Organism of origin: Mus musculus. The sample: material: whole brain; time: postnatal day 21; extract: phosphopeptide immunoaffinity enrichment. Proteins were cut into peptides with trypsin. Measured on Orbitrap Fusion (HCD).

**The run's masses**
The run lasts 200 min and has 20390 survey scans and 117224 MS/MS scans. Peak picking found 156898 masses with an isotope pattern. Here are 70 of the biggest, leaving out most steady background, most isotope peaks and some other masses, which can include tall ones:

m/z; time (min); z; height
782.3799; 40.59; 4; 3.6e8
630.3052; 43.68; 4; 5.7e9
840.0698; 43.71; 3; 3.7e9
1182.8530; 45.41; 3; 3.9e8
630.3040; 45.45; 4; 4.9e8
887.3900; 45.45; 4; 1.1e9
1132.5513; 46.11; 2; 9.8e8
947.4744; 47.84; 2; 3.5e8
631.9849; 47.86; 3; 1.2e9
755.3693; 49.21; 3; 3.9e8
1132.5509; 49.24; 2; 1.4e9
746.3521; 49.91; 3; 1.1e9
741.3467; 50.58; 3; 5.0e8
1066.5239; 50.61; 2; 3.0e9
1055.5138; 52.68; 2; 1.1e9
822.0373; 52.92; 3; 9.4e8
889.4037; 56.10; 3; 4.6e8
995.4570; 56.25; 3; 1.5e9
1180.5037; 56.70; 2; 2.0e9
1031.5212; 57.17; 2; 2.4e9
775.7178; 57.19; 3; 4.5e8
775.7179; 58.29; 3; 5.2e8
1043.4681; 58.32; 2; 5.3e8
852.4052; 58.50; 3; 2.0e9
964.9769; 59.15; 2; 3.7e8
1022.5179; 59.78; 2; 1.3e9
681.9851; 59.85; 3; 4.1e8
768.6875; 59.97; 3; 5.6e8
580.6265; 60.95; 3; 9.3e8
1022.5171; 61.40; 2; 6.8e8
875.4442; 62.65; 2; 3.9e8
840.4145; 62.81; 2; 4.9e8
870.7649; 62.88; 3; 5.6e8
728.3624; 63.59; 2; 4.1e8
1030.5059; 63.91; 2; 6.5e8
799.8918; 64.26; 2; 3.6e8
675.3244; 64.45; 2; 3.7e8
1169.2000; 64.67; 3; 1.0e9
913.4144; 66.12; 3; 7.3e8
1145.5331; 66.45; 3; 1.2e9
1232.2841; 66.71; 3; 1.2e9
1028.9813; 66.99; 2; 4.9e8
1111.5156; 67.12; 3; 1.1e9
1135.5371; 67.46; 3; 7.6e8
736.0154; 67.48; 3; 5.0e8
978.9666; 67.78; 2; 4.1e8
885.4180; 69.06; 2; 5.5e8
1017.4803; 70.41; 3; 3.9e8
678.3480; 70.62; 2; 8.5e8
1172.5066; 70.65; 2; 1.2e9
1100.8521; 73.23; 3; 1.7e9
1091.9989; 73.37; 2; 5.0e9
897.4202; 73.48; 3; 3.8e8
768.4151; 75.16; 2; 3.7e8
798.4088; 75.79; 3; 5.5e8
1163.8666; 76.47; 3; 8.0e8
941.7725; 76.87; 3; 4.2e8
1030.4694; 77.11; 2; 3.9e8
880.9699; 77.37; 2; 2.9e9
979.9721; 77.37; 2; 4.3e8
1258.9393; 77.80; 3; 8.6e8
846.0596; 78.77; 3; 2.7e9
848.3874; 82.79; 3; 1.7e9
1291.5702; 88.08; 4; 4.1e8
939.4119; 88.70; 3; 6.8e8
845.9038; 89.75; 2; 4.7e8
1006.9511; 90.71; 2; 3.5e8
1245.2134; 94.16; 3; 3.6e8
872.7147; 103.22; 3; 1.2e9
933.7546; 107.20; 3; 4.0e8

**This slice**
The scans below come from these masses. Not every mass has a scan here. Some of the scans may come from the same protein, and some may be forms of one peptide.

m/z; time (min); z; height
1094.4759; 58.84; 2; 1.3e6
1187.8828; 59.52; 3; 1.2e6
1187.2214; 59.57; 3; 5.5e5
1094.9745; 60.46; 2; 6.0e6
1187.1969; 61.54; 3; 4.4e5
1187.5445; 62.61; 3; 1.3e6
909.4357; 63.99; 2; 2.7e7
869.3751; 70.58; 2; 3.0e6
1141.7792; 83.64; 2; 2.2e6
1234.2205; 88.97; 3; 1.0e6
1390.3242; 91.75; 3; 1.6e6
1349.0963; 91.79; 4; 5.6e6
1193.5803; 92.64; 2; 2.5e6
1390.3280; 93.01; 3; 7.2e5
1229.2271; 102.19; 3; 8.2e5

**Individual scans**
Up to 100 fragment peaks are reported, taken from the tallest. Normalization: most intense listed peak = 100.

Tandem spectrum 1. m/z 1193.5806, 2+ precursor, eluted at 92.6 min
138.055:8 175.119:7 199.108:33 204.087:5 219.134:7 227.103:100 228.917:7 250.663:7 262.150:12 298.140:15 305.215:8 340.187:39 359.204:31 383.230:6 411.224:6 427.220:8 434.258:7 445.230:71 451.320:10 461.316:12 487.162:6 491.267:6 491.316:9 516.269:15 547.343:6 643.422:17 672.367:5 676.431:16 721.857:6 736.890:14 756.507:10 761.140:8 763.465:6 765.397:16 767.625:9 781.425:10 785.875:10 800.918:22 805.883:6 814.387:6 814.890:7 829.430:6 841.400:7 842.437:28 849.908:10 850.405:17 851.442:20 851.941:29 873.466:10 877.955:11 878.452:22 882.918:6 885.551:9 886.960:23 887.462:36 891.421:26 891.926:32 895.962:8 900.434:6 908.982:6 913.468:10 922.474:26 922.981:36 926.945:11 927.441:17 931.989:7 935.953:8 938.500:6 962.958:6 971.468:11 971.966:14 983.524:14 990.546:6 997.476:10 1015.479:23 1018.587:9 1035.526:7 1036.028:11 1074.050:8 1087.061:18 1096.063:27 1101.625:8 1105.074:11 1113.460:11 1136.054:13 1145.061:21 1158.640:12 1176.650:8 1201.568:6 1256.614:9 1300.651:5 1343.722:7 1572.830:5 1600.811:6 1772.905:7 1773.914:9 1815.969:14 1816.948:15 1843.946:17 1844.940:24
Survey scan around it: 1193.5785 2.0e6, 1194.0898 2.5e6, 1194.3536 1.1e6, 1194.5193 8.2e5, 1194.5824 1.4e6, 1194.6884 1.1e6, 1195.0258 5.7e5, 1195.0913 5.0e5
Possible peptides:
#1 [TMTpro]-RLS[Phospho]LESEGANEGATAAPELS (prob. 98%)
Peak labels: 445.230 = y4; 340.187 = int. PEL; 922.981 = b16-H3PO4²⁺ 13C; 887.462 = b15-H3PO4²⁺ 13C; 891.926 = b14-NH3²⁺; 851.941 = b14-H3PO4²⁺ 13C; 891.421 = b14-H2O²⁺; 922.474 = b16-H3PO4²⁺; 1844.940 = b16-H3PO4 13C; 886.960 = b15-H3PO4²⁺; 800.918 = b13-H3PO4²⁺; 851.442 = b14-H3PO4²⁺; 1843.946 = b16-H3PO4; 927.441 = y10-H2O; 850.405 = b13²⁺ 13C; 643.422 = b3-H3PO4; 765.397 = b12-H3PO4²⁺; 298.140 = int. APE; 516.269 = y5; 971.966 = b16²⁺ 13C; 983.524 = b5; 736.890 = b11-H3PO4²⁺; 1158.640 = b8-H3PO4; 461.316 = b1; 926.945 = b15-H2O²⁺; 1036.028 = b18-H3PO4²⁺ 13C; 971.468 = b16²⁺; 849.908 = b13²⁺; 785.875 = b11²⁺; 756.507 = b4-H3PO4; 1773.914 = b15-H3PO4 13C; 1256.614 = b8; 885.551 = b5-H3PO4; 935.953 = b15²⁺; 305.215 = cleaved tag; 1101.625 = b7-H3PO4; 427.220 = y4-H2O; 219.134 = y2; 1772.905 = b15-H3PO4; 814.890 = b12²⁺ 13C; 1343.722 = b10-H3PO4; 1035.526 = b18-H3PO4²⁺; 841.400 = b13-NH3²⁺; 1600.811 = b13-H3PO4; 814.387 = b12²⁺; 900.434 = b14²⁺; 962.958 = b16-NH3²⁺; 805.883 = b12-NH3²⁺; 411.224 = int. APEL; 672.367 = b10-H3PO4²⁺

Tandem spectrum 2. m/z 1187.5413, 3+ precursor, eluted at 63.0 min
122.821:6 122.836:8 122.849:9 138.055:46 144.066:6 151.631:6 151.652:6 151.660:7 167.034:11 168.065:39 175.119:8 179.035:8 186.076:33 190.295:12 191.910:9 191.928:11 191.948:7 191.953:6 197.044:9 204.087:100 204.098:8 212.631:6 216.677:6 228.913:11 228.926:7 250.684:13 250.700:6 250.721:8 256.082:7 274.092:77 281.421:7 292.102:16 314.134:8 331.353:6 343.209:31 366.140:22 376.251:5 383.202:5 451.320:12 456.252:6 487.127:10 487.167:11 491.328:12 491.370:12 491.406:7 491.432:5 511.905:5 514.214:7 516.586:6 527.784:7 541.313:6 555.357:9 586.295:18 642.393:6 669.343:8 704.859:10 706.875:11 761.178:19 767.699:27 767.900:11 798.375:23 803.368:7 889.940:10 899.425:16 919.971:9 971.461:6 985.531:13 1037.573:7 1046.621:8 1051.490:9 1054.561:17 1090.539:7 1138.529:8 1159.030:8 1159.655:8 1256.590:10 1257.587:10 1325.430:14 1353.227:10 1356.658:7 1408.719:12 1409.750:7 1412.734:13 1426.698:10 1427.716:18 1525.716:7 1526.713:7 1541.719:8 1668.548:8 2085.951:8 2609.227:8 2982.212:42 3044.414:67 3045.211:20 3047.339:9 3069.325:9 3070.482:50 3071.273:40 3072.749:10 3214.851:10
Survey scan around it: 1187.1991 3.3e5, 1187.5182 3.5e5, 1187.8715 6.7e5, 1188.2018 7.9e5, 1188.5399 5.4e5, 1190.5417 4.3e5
Possible peptides:
#1 [TMTpro]-IHSANSAS[Phospho]PEGAPTDAENGISGNVTPDQDPAR isolated at M+1 (prob. 85%)
Peak labels: 343.209 = y3; 798.375 = y7; 586.295 = y5; 1054.561 = b8-H3PO4; 899.425 = y8; 985.531 = b7; 1408.719 = b12-H3PO4; 1257.587 = y12 13C; 1256.590 = y12; 704.859 = b12-H3PO4²⁺; 1426.698 = y14; 555.357 = b2; 669.343 = b11-H3PO4²⁺; 175.119 = y1; 527.784 = b8-H3PO4²⁺; 642.393 = b3

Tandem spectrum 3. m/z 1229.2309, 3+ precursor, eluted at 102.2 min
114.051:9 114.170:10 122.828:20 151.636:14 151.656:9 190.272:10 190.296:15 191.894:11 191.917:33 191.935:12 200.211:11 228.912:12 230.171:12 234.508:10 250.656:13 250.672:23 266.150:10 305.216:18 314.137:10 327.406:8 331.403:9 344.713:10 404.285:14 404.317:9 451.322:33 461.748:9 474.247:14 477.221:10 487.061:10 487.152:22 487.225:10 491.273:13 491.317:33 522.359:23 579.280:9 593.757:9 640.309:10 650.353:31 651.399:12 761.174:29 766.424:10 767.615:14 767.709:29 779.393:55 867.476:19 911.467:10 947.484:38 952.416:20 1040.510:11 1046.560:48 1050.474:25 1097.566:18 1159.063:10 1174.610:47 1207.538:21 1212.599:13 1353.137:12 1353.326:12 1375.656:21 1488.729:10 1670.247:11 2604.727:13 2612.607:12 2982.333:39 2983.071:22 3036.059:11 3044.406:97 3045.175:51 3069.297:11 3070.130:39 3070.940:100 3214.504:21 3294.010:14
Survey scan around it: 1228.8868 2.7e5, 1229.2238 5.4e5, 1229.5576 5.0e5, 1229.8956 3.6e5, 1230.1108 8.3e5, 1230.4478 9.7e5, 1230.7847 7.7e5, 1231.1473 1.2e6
Possible peptides:
#1 [TMTpro]-VMDEPAVQPSEPVS[Phospho]PSC[Carbamidomethyl]DYDTETDEAK[TMTpro] isolated at M+1 (prob. 80%)
#2 [TMTpro]-VMDEPAVQPSEPVSPS[Phospho]C[Carbamidomethyl]DYDTETDEAK[TMTpro] isolated at M+1 (prob. 20%)
Same sequence; the site is what is uncertain.
Peak labels, assuming the first: 779.393 = b4; 1046.560 = b7; 1174.610 = b8; 947.484 = b6; 451.322 = y1; 650.353 = b3; 1050.474 = y16-H3PO4²⁺; 522.359 = y2; 1375.656 = y9; 952.416 = y14-H3PO4²⁺; 867.476 = y5; 1097.566 = y7; 305.216 = cleaved tag; 404.285 = b1; 1212.599 = y8; 651.399 = y3; 766.424 = y4; 314.137 = int. PSE

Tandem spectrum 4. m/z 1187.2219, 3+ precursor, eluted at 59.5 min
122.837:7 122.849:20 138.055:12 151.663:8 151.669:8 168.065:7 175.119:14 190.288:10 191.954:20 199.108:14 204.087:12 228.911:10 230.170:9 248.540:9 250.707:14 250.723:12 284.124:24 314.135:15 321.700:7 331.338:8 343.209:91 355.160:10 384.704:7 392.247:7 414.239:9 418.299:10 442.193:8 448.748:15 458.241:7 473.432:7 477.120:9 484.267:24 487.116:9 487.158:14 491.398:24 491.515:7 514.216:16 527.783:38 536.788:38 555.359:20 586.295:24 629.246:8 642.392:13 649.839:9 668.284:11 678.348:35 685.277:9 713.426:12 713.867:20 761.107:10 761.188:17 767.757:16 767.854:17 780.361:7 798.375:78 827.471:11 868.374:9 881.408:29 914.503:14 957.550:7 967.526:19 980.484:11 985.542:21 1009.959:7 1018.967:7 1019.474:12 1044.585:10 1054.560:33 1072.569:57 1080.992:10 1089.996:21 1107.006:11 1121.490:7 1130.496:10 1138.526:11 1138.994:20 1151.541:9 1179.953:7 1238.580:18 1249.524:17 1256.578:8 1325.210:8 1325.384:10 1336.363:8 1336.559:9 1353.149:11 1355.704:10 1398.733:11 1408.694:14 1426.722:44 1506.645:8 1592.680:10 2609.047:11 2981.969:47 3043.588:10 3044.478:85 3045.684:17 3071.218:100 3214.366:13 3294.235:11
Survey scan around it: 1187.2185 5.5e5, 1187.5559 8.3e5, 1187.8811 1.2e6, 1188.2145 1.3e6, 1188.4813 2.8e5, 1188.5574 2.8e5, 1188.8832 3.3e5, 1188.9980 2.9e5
Possible peptides:
#1 [TMTpro]-IHSANSASPEGAPTDAENGISGNVT[Phospho]PDQDPAR (prob. 99%)
Peak labels: 343.209 = y3; 798.375 = y7; 1072.569 = b8; 1426.722 = b12; 536.788 = b8²⁺; 527.783 = b8-H2O²⁺; 678.348 = b11²⁺; 1054.560 = b8-H2O; 881.408 = y8-H3PO4; 586.295 = y5; 284.124 = int. PEG; 484.267 = b7-H2O²⁺; 985.542 = b7; 713.867 = b12²⁺; 555.359 = b2; 967.526 = b7-H2O; 1238.580 = y12-H3PO4; 1249.524 = y11; 514.216 = int. PTDAE; 314.135 = int. SPE; 448.748 = b6-H2O²⁺; 175.119 = y1; 199.108 = int. PT; 914.503 = b6; 642.392 = b3; 713.426 = b4; 1019.474 = b18-NH3²⁺ 13C; 980.484 = y9-H3PO4; 827.471 = b5; 1398.733 = a12; 1355.704 = b11; 418.299 = b1; 355.160 = int. PEGA; 649.839 = b10²⁺; 1151.541 = y11-H3PO4; 1336.559 = y12; 414.239 = b5²⁺; 1506.645 = y14; 458.241 = y4; 780.361 = y7-H2O; 1018.967 = b18-NH3²⁺; 957.550 = a7; 321.700 = b3²⁺

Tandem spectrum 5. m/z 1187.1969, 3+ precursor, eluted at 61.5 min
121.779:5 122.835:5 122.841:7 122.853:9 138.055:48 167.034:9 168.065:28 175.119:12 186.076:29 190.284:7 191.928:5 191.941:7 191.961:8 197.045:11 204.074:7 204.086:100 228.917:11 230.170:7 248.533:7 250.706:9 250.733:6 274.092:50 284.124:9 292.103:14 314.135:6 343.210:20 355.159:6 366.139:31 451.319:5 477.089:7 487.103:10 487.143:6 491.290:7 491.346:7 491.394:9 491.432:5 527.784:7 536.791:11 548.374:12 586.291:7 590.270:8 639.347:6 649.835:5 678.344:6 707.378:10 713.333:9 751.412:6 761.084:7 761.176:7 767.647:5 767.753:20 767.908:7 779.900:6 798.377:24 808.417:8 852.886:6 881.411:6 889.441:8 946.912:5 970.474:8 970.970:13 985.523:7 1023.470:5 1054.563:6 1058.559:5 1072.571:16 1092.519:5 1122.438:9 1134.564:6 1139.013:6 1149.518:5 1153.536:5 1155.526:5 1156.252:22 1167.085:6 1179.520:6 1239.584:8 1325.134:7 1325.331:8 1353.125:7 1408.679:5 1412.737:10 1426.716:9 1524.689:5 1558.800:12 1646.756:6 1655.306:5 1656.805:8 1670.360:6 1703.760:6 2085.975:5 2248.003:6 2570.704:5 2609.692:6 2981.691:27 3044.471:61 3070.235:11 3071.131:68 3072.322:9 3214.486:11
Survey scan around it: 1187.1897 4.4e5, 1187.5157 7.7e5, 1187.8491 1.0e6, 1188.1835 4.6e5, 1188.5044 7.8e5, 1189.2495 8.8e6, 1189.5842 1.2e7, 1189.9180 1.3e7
The same precursor as scan 4, but 2 min later. The peaks in common include scan 4's b8²⁺, b10²⁺, b11²⁺, b12, y1, y3, y5 and y7.
Possible peptides:
#1 [TMTpro]-IHSANSASPEGAPTDAENGISGNVT[Phospho]PDQDPAR (prob. 80%)
#2 [TMTpro]-IHSANSASPEGAPTDAENGIS[Phospho]GNVTPDQDPAR (prob. 5%)
Same sequence; the site is what is uncertain.
Peak labels, assuming the first: 798.377 = y7; 343.210 = y3; 1072.571 = b8; 970.970 = b17²⁺ 13C; 175.119 = y1; 536.791 = b8²⁺; 1426.716 = b12; 970.474 = b17²⁺; 985.523 = b7; 527.784 = b8-H2O²⁺; 586.291 = y5; 678.344 = b11²⁺; 1054.563 = b8-H2O; 881.411 = y8-H3PO4; 649.835 = b10²⁺; 1408.679 = y14-H3PO4

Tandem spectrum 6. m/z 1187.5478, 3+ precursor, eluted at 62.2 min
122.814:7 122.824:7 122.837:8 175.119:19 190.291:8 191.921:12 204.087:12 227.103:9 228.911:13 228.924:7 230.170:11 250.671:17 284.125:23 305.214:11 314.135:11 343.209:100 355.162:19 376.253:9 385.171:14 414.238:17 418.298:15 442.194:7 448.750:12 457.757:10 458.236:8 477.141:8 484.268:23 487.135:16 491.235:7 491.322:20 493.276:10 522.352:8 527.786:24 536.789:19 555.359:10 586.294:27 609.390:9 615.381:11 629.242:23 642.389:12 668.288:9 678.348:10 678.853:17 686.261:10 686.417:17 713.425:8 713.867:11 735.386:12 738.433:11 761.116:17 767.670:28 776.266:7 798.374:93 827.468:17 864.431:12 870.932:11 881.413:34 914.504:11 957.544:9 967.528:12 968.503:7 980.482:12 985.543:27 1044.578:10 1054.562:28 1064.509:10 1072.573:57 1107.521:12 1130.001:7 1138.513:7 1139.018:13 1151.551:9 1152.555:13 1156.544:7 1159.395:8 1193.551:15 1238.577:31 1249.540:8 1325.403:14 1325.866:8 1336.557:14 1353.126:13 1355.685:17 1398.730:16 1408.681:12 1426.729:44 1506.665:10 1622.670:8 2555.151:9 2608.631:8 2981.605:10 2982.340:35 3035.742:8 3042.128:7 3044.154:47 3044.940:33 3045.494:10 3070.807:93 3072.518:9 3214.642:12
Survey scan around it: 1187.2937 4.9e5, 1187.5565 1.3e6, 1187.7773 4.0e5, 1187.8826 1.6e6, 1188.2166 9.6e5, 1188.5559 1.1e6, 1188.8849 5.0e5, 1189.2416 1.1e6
Compared with scan 4, the neutral mass is about 0.98 Da heavier. The peaks in common include scan 4's b12²⁺, y1, y3, y4, y5, y7, y12 and y14.
Possible peptides:
#1 [TMTpro]-IHSANSASPEGAPTDAEN[Deamidated]GISGNVT[Phospho]PDQDPAR (prob. 80%)
#2 [TMTpro]-IHSANSASPEGAPTDAENGISGNVT[Phospho]PDQDPAR isolated at M+1 (prob. 10%)
Either deamidation, or the instrument picked a heavier isotope.
Peak labels, assuming the first: 343.209 = y3; 798.374 = y7; 1072.573 = b8; 1426.729 = b12; 881.413 = y8-H3PO4; 1238.577 = y12-H3PO4; 1054.562 = b8-H2O; 586.294 = y5; 985.543 = b7; 527.786 = b8-H2O²⁺; 484.268 = b7-H2O²⁺; 284.125 = int. PEG; 629.242 = int. PTDAEN[Deamidated]; 355.162 = int. PEGA; 536.789 = b8²⁺; 175.119 = y1; 1355.685 = b11; 827.468 = b5; 414.238 = b5²⁺; 1398.730 = a12; 418.298 = b1; 385.171 = int. ASPE; 1336.557 = y12; 1408.681 = y14-H3PO4; 980.482 = y9-H3PO4; 448.750 = b6-H2O²⁺; 967.528 = b7-H2O; 642.389 = b3; 914.504 = b6; 713.867 = b12²⁺; 314.135 = int. SPE; 305.214 = cleaved tag; 555.359 = b2; 493.276 = b7²⁺; 1044.578 = a8; 457.757 = b6²⁺; 1506.665 = y14; 678.348 = b11²⁺; 227.103 = int. PE; 957.544 = a7; 1151.551 = y11-H3PO4; 458.236 = y4; 713.425 = b4; 968.503 = b7-NH3; 1156.544 = b21²⁺

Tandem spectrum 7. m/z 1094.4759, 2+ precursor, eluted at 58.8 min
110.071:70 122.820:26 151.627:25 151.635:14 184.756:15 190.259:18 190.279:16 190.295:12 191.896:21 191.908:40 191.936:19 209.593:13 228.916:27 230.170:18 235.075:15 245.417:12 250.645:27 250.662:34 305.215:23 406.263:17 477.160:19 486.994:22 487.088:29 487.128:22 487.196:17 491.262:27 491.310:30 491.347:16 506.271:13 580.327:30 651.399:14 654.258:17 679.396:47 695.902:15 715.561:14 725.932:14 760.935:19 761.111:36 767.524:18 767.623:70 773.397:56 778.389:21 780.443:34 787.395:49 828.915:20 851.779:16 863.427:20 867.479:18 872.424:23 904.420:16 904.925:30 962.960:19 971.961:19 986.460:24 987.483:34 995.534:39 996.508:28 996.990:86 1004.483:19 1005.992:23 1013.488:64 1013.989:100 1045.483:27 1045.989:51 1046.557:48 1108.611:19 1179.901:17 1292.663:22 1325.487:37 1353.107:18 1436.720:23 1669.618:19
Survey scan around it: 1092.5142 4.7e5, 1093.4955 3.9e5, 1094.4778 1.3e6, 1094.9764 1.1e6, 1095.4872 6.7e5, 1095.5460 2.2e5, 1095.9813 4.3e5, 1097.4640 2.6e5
Possible peptides:
#1 [TMTpro]-STSVTSQIS[Phospho]N[Deamidated]GSHM[Oxidation]SYT (prob. 60%)
Peak labels: 110.071 = Imm-H; 1045.989 = parent-H3PO4²⁺ 13C; 787.395 = b13-H3PO4²⁺; 679.396 = b4; 995.534 = b7; 780.443 = b5; 904.925 = b15-H3PO4²⁺ 13C; 580.327 = b3; 1045.483 = parent-H3PO4²⁺; 1436.720 = b12-H3PO4; 305.215 = cleaved tag; 1292.663 = b10-H3PO4; 1108.611 = b8; 867.479 = b6; 654.258 = y5; 904.420 = b15-H3PO4²⁺; 651.399 = a4

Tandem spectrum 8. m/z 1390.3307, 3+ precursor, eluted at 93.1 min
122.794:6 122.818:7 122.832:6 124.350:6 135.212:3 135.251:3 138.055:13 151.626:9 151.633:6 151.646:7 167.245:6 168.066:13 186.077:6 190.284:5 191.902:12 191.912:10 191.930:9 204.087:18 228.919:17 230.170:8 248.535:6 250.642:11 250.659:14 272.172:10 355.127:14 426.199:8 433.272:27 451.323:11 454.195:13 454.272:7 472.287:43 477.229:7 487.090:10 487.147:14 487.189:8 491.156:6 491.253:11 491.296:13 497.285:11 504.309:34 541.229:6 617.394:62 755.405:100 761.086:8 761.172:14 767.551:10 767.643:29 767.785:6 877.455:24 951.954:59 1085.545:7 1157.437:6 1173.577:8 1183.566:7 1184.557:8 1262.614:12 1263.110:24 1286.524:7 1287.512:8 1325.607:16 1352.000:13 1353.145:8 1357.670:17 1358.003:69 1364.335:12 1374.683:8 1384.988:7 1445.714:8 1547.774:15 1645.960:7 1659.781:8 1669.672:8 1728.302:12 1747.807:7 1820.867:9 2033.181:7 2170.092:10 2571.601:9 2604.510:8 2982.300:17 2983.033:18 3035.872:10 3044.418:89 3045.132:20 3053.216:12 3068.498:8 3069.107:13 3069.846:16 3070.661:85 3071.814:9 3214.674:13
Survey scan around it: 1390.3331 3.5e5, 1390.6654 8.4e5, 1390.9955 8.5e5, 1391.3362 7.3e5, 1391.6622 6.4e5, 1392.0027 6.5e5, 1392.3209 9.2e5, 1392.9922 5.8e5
Possible peptides:
#1 [TMTpro]-QAIPESEAEDQERDPPSATVS[Phospho]PGPIPESDPADLSPR (prob. 70%)
#2 [TMTpro]-QAIPESEAEDQERDPPS[Phospho]ATVSPGPIPESDPADLSPR (prob. 10%)
#3 [TMTpro]-QAIPESEAEDQERDPPSAT[Phospho]VSPGPIPESDPADLSPR (prob. 5%)
Same sequence; the site is what is uncertain.
Peak labels, assuming the first: 755.405 = y7; 1358.003 = parent-H3PO4³⁺ 13C; 617.394 = b3; 951.954 = b14²⁺; 472.287 = y4; 504.309 = b2; 433.272 = b1; 1263.110 = b21-H3PO4²⁺ 13C; 1357.670 = parent-H3PO4³⁺; 1325.607 = y25-NH3²⁺; 1547.774 = y15; 1262.614 = b21-H3PO4²⁺; 272.172 = y2; 1374.683 = b10; 1183.566 = y11; 454.272 = y4-H2O; 1747.807 = b30-NH3²⁺

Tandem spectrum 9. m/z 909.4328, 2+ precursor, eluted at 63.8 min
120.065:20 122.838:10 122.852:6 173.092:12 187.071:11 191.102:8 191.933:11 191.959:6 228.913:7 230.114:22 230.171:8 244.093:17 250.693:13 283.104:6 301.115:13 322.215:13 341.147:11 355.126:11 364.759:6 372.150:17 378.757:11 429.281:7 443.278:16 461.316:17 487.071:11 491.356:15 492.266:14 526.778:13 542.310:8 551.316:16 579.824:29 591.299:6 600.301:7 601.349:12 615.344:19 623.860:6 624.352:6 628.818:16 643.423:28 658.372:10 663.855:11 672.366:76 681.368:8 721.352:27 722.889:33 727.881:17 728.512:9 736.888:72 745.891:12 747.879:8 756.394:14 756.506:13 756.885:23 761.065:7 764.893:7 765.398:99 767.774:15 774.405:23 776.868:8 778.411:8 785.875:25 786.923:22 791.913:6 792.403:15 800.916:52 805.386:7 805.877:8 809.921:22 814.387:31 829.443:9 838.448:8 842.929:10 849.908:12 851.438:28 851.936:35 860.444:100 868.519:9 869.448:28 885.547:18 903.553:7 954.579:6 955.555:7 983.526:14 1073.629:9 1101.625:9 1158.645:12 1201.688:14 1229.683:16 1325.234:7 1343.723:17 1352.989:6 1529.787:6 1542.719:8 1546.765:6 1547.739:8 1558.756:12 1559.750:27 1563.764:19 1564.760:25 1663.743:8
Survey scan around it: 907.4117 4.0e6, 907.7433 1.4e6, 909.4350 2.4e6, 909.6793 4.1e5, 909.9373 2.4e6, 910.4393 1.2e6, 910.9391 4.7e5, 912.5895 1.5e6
Compared with scan 1, this peptide measures about 568.30 Da lighter. Recurring here: that scan's b1, b5, b11²⁺, b12²⁺ and b13²⁺.
Possible peptides:
#1 [TMTpro]-RLS[Phospho]LESEGANEGAT (prob. 99%)
Peak labels: 860.444 = parent-H3PO4²⁺; 765.398 = b12-H3PO4²⁺; 672.366 = b10-H3PO4²⁺; 736.888 = b11-H3PO4²⁺; 800.916 = b13-H3PO4²⁺; 814.387 = b12²⁺; 579.824 = b8-H3PO4²⁺; 643.423 = b3-H3PO4; 721.352 = b10²⁺; 785.875 = b11²⁺; 230.114 = y3-H2O; 120.065 = y1; 615.344 = b9-H3PO4²⁺; 885.547 = b5-H3PO4; 372.150 = int. EGAN; 244.093 = int. NE; 1343.723 = b10-H3PO4; 461.316 = b1; 551.316 = b7-H3PO4²⁺; 1229.683 = b9-H3PO4; 628.818 = b8²⁺; 983.526 = b5; 301.115 = int. NEG; 756.506 = b4-H3PO4; 1158.645 = b8-H3PO4; 173.092 = y2-H2O; 849.908 = b13²⁺; 187.071 = int. EG; 1101.625 = b7-H3PO4; 805.877 = b12-NH3²⁺; 191.102 = y2; 776.868 = b11-H2O²⁺; 805.386 = b12-H2O²⁺; 600.301 = b7²⁺; 283.104 = int. NEG-H2O; 591.299 = b7-H2O²⁺; 1529.787 = b12-H3PO4

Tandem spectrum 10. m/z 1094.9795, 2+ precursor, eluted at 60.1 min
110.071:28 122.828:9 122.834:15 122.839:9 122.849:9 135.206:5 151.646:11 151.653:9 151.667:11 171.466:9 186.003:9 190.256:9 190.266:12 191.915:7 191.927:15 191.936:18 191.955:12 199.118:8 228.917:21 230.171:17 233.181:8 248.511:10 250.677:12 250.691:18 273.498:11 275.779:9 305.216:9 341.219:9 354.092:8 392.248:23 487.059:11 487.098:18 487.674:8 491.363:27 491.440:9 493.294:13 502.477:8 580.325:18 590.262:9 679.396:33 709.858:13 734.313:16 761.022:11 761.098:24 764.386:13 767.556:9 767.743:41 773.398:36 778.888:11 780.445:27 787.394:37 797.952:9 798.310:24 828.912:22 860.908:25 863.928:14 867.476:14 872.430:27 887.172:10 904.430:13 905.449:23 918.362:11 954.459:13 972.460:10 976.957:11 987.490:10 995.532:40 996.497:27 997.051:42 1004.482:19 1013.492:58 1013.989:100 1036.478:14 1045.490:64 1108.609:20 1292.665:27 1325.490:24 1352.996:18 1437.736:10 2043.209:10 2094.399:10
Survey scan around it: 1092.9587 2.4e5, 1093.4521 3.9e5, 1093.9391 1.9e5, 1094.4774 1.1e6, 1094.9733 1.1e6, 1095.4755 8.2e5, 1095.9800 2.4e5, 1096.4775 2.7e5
Possible peptides:
#1 [TMTpro]-STSVTSQIS[Phospho]N[Deamidated]GSHM[Oxidation]SYT isolated at M+1 (prob. 90%)
Peak labels: 1045.490 = parent-H3PO4²⁺; 995.532 = b7; 787.394 = b13-H3PO4²⁺; 679.396 = b4; 110.071 = Imm-H; 1292.665 = b10-H3PO4; 780.445 = b5; 860.908 = b14-H3PO4²⁺; 798.310 = y7; 392.248 = b1; 1108.609 = b8; 580.325 = b3; 734.313 = y7-CH4SO; 867.476 = b6; 904.430 = b15-H3PO4²⁺; 493.294 = b2; 590.262 = y5-CH4SO; 305.216 = cleaved tag

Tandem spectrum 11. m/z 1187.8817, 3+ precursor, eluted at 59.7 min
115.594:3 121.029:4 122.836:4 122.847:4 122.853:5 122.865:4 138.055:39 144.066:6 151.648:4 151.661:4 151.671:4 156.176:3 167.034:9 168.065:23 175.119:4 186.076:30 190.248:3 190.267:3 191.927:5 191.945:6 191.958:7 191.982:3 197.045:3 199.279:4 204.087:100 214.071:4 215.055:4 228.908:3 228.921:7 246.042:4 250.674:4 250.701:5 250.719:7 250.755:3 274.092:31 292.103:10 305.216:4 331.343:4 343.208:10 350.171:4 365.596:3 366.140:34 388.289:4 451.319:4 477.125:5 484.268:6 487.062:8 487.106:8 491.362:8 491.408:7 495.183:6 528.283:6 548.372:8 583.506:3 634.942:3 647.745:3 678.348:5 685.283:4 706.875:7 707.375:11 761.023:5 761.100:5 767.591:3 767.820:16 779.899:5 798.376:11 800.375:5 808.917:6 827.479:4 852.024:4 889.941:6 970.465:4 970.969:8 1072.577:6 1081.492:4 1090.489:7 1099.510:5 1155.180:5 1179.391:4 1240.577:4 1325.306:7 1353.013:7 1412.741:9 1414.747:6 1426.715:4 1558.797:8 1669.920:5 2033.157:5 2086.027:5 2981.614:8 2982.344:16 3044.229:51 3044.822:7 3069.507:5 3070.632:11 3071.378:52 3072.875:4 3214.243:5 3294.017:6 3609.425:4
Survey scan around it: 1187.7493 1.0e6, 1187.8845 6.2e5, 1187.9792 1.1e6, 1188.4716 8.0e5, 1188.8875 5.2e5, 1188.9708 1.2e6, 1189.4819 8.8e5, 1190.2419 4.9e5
Possible peptides:
#1 [TMTpro]-IHSANSASPEGAPTDAENGISGNVT[Phospho]PDQDPAR isolated at M+2 (prob. 35%)
#2 [TMTpro]-IHSANSASPEGAPTDAENGIS[Phospho]GNVTPDQDPAR isolated at M+2 (prob. 10%)
Same sequence; the site is what is uncertain.
Peak labels, assuming the first: 798.376 = y7; 343.208 = y3; 970.969 = b17²⁺ 13C; 1072.577 = b8; 528.283 = b8-NH3²⁺; 484.268 = b7-H2O²⁺; 678.348 = b11²⁺; 1426.715 = b12; 827.479 = b5; 970.465 = b17²⁺; 305.216 = cleaved tag; 175.119 = y1

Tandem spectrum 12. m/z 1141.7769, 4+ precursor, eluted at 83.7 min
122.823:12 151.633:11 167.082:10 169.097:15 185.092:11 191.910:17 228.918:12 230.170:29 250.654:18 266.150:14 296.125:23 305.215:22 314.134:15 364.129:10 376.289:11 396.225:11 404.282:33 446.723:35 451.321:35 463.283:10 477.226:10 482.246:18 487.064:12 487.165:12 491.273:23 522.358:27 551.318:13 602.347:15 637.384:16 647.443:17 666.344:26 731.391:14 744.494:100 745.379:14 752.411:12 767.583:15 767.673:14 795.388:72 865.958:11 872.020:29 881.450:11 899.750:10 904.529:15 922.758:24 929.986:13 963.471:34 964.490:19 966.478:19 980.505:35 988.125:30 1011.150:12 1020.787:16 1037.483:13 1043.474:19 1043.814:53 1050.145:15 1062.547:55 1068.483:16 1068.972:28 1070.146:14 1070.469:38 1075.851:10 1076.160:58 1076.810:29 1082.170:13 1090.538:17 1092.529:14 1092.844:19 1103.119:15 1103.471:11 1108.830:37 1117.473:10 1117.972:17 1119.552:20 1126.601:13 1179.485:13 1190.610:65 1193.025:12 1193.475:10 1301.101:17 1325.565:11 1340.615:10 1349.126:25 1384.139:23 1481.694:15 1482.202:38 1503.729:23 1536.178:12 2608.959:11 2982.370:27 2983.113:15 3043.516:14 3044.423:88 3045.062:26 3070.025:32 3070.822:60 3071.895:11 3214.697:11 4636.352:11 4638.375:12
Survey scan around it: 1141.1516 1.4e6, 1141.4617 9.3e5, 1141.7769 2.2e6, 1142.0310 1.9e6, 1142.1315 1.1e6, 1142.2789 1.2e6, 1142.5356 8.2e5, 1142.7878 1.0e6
Possible peptides:
#1 [TMTpro]-VM[Oxidation]DEPAVQPSEPVS[Phospho]PSC[Carbamidomethyl]DYDTETDEAK[TMTpro]EDDAK[TMTpro] isolated at M+1 (prob. 95%)
Peak labels: 795.388 = b4; 1190.610 = b8; 1062.547 = b7; 1482.202 = y21-H3PO4²⁺ 13C; 451.321 = y1; 980.505 = y12²⁺; 963.471 = b6; 404.282 = b1; 522.358 = y2; 666.344 = b3; 1349.126 = y18²⁺; 296.125 = int. PSE-H2O; 1503.729 = b11; 305.215 = cleaved tag; 1119.552 = y14²⁺; 637.384 = y3; 1020.787 = y21³⁺; 1481.694 = y21-H3PO4²⁺; 314.134 = int. PSE; 602.347 = b3-CH4SO; 731.391 = b4-CH4SO; 929.986 = y11²⁺; 551.318 = b2; 1126.601 = b8-CH4SO; 752.411 = y4; 396.225 = int. PAVQ; 881.450 = y5; 376.289 = a1; 899.750 = y18³⁺; 1340.615 = y18-NH3²⁺; 364.129 = int. PVS[Phospho]

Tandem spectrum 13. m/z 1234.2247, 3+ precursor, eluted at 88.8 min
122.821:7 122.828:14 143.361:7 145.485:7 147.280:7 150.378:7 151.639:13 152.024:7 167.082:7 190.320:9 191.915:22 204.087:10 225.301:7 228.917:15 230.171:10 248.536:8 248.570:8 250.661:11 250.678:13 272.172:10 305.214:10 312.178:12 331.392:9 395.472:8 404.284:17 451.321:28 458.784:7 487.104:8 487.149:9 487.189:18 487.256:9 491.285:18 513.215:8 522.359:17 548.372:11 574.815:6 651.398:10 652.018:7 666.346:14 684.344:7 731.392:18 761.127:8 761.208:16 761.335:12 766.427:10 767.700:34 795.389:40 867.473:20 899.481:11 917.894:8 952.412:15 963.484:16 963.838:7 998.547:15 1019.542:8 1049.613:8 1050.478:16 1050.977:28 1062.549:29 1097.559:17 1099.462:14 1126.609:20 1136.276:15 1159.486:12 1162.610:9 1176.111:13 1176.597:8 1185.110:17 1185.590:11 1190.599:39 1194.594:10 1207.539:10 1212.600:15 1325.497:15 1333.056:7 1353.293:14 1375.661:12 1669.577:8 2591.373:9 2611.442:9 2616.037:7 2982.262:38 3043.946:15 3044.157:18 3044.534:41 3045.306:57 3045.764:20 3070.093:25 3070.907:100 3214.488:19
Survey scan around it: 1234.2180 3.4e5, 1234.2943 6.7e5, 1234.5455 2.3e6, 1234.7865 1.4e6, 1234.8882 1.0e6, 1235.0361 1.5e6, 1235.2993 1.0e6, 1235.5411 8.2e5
Possible peptides:
#1 [TMTpro]-VM[Oxidation]DEPAVQPSEPVS[Phospho]PSC[Carbamidomethyl]DYDTETDEAK[TMTpro] (prob. 95%)
#2 [TMTpro]-VM[Oxidation]DEPAVQPSEPVSPS[Phospho]C[Carbamidomethyl]DYDTETDEAK[TMTpro] (prob. 5%)
Same sequence; the site is what is uncertain.
Peak labels, assuming the first: 795.389 = b4; 1190.599 = b8; 1062.549 = b7; 451.321 = y1; 1050.977 = y16-H3PO4²⁺ 13C; 1126.609 = b8-CH4SO; 867.473 = y5; 731.392 = b4-CH4SO; 1097.559 = y7; 404.284 = b1; 522.359 = y2; 963.484 = b6; 1050.478 = y16-H3PO4²⁺; 998.547 = b7-CH4SO; 952.412 = y14-H3PO4²⁺; 1212.600 = y8; 1099.462 = y16²⁺; 666.346 = b3; 1375.661 = y9; 899.481 = b6-CH4SO; 766.427 = y4; 1194.594 = y8-H2O; 651.398 = y3; 305.214 = cleaved tag; 1162.610 = a8; 917.894 = y13²⁺

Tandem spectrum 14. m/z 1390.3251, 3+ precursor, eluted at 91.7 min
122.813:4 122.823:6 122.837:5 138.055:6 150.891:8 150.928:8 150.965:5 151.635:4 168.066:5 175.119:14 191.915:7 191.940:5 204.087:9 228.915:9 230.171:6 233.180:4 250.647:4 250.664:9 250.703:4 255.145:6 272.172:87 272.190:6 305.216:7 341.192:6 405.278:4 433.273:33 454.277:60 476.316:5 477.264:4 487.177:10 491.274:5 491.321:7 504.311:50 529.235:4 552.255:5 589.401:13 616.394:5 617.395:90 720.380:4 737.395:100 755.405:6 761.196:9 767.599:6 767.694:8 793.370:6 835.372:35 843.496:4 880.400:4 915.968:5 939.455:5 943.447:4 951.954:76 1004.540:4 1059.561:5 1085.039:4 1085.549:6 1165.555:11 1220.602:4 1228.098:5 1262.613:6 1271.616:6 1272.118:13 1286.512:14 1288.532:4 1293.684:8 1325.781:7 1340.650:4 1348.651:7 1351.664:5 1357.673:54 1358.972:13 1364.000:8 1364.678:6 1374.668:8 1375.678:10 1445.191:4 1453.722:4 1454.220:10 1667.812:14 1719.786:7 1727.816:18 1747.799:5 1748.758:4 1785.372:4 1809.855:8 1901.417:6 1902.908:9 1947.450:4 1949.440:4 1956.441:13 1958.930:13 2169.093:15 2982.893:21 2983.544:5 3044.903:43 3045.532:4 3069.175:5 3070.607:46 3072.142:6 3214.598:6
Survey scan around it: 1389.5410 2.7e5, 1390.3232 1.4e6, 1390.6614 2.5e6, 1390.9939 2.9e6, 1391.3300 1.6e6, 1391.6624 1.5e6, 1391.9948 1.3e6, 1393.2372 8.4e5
Possible peptides:
#1 [TMTpro]-QAIPESEAEDQERDPPSATVSPGPIPESDPADLS[Phospho]PR (prob. 99%)
Peak labels: 737.395 = y7-H3PO4; 617.395 = b3; 272.172 = y2; 951.954 = b14²⁺; 454.277 = y4-H3PO4; 1357.673 = parent-H3PO4³⁺; 504.311 = b2; 835.372 = y7; 433.273 = b1; 2169.093 = y22-H3PO4; 1667.812 = b29²⁺; 175.119 = y1; 1272.118 = b21²⁺ 13C; 589.401 = a3; 1165.555 = y11-H3PO4; 1454.220 = b25²⁺ 13C; 1375.678 = y13-H3PO4; 1902.908 = b14; 1374.668 = b10; 305.216 = cleaved tag; 1348.651 = b23²⁺; 341.192 = y3-H3PO4; 1271.616 = b21²⁺; 1085.549 = y22-H3PO4²⁺ 13C; 255.145 = y2-NH3; 1262.613 = b21-H2O²⁺; 552.255 = y4; 1059.561 = b7; 939.455 = y9-H3PO4; 476.316 = a2; 1228.098 = b20²⁺; 405.278 = a1; 529.235 = int. DQER; 843.496 = b5; 1453.722 = b25²⁺; 1220.602 = y24-H3PO4²⁺; 943.447 = b14-NH3²⁺; 1085.039 = y22-H3PO4²⁺

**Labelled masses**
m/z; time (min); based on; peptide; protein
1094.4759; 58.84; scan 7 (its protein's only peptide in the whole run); [TMTpro]-STSVTSQIS[Phospho]N[Deamidated]GSHM[Oxidation]SYT (uncertain); Taok1, if the peptide is right (rests on one peptide)
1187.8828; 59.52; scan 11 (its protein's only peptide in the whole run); [TMTpro]-IHSANSASPEGAPTDAENGISGNVT[Phospho]PDQDPAR isolated at M+2 (only a guess); Fam114a1, if the peptide is right (rests on one peptide)
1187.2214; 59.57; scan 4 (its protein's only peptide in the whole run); [TMTpro]-IHSANSASPEGAPTDAENGISGNVT[Phospho]PDQDPAR; Fam114a1 (rests on one peptide)
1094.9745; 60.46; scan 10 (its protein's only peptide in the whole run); [TMTpro]-STSVTSQIS[Phospho]N[Deamidated]GSHM[Oxidation]SYT isolated at M+1; Taok1 (rests on one peptide)
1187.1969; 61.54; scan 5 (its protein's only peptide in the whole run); [TMTpro]-IHSANSASPEGAPTDAENGISGNVT[Phospho]PDQDPAR (site uncertain); Fam114a1 (rests on one peptide)
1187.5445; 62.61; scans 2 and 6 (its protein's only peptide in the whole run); [TMTpro]-IHSANSAS[Phospho]PEGAPTDAENGISGNVTPDQDPAR isolated at M+1; Fam114a1 (rests on one peptide)
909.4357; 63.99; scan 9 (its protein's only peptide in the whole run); [TMTpro]-RLS[Phospho]LESEGANEGAT; Tppp (rests on one peptide)
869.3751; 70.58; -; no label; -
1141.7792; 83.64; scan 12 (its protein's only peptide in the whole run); [TMTpro]-VM[Oxidation]DEPAVQPSEPVS[Phospho]PSC[Carbamidomethyl]DYDTETDEAK[TMTpro]EDDAK[TMTpro] isolated at M+1; Dgkh (rests on one peptide)
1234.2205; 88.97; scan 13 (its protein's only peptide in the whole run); [TMTpro]-VM[Oxidation]DEPAVQPSEPVS[Phospho]PSC[Carbamidomethyl]DYDTETDEAK[TMTpro] (site uncertain); Dgkh (rests on one peptide)
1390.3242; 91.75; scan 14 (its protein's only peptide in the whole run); [TMTpro]-QAIPESEAEDQERDPPSATVSPGPIPESDPADLS[Phospho]PR; Mtss1 (rests on one peptide)
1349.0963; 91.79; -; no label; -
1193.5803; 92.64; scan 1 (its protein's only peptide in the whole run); [TMTpro]-RLS[Phospho]LESEGANEGATAAPELS; Tppp (rests on one peptide)
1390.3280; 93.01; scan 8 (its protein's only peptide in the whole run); [TMTpro]-QAIPESEAEDQERDPPSATVS[Phospho]PGPIPESDPADLSPR (site uncertain); Mtss1 (rests on one peptide)
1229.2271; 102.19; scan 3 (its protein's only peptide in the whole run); [TMTpro]-VMDEPAVQPSEPVS[Phospho]PSC[Carbamidomethyl]DYDTETDEAK[TMTpro] isolated at M+1 (site uncertain); Dgkh (rests on one peptide)

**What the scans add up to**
- Scans 1 and 9: 2 peptides of Tubulin polymerization-promoting protein (Tppp, Q7TQD2). These scans cover residues 29-48 of its 218 residues.
- Scans 3, 12 and 13: 2 peptides of Diacylglycerol kinase eta (Dgkh, D3YXJ0). These scans cover residues 635-666 of its 1211 residues.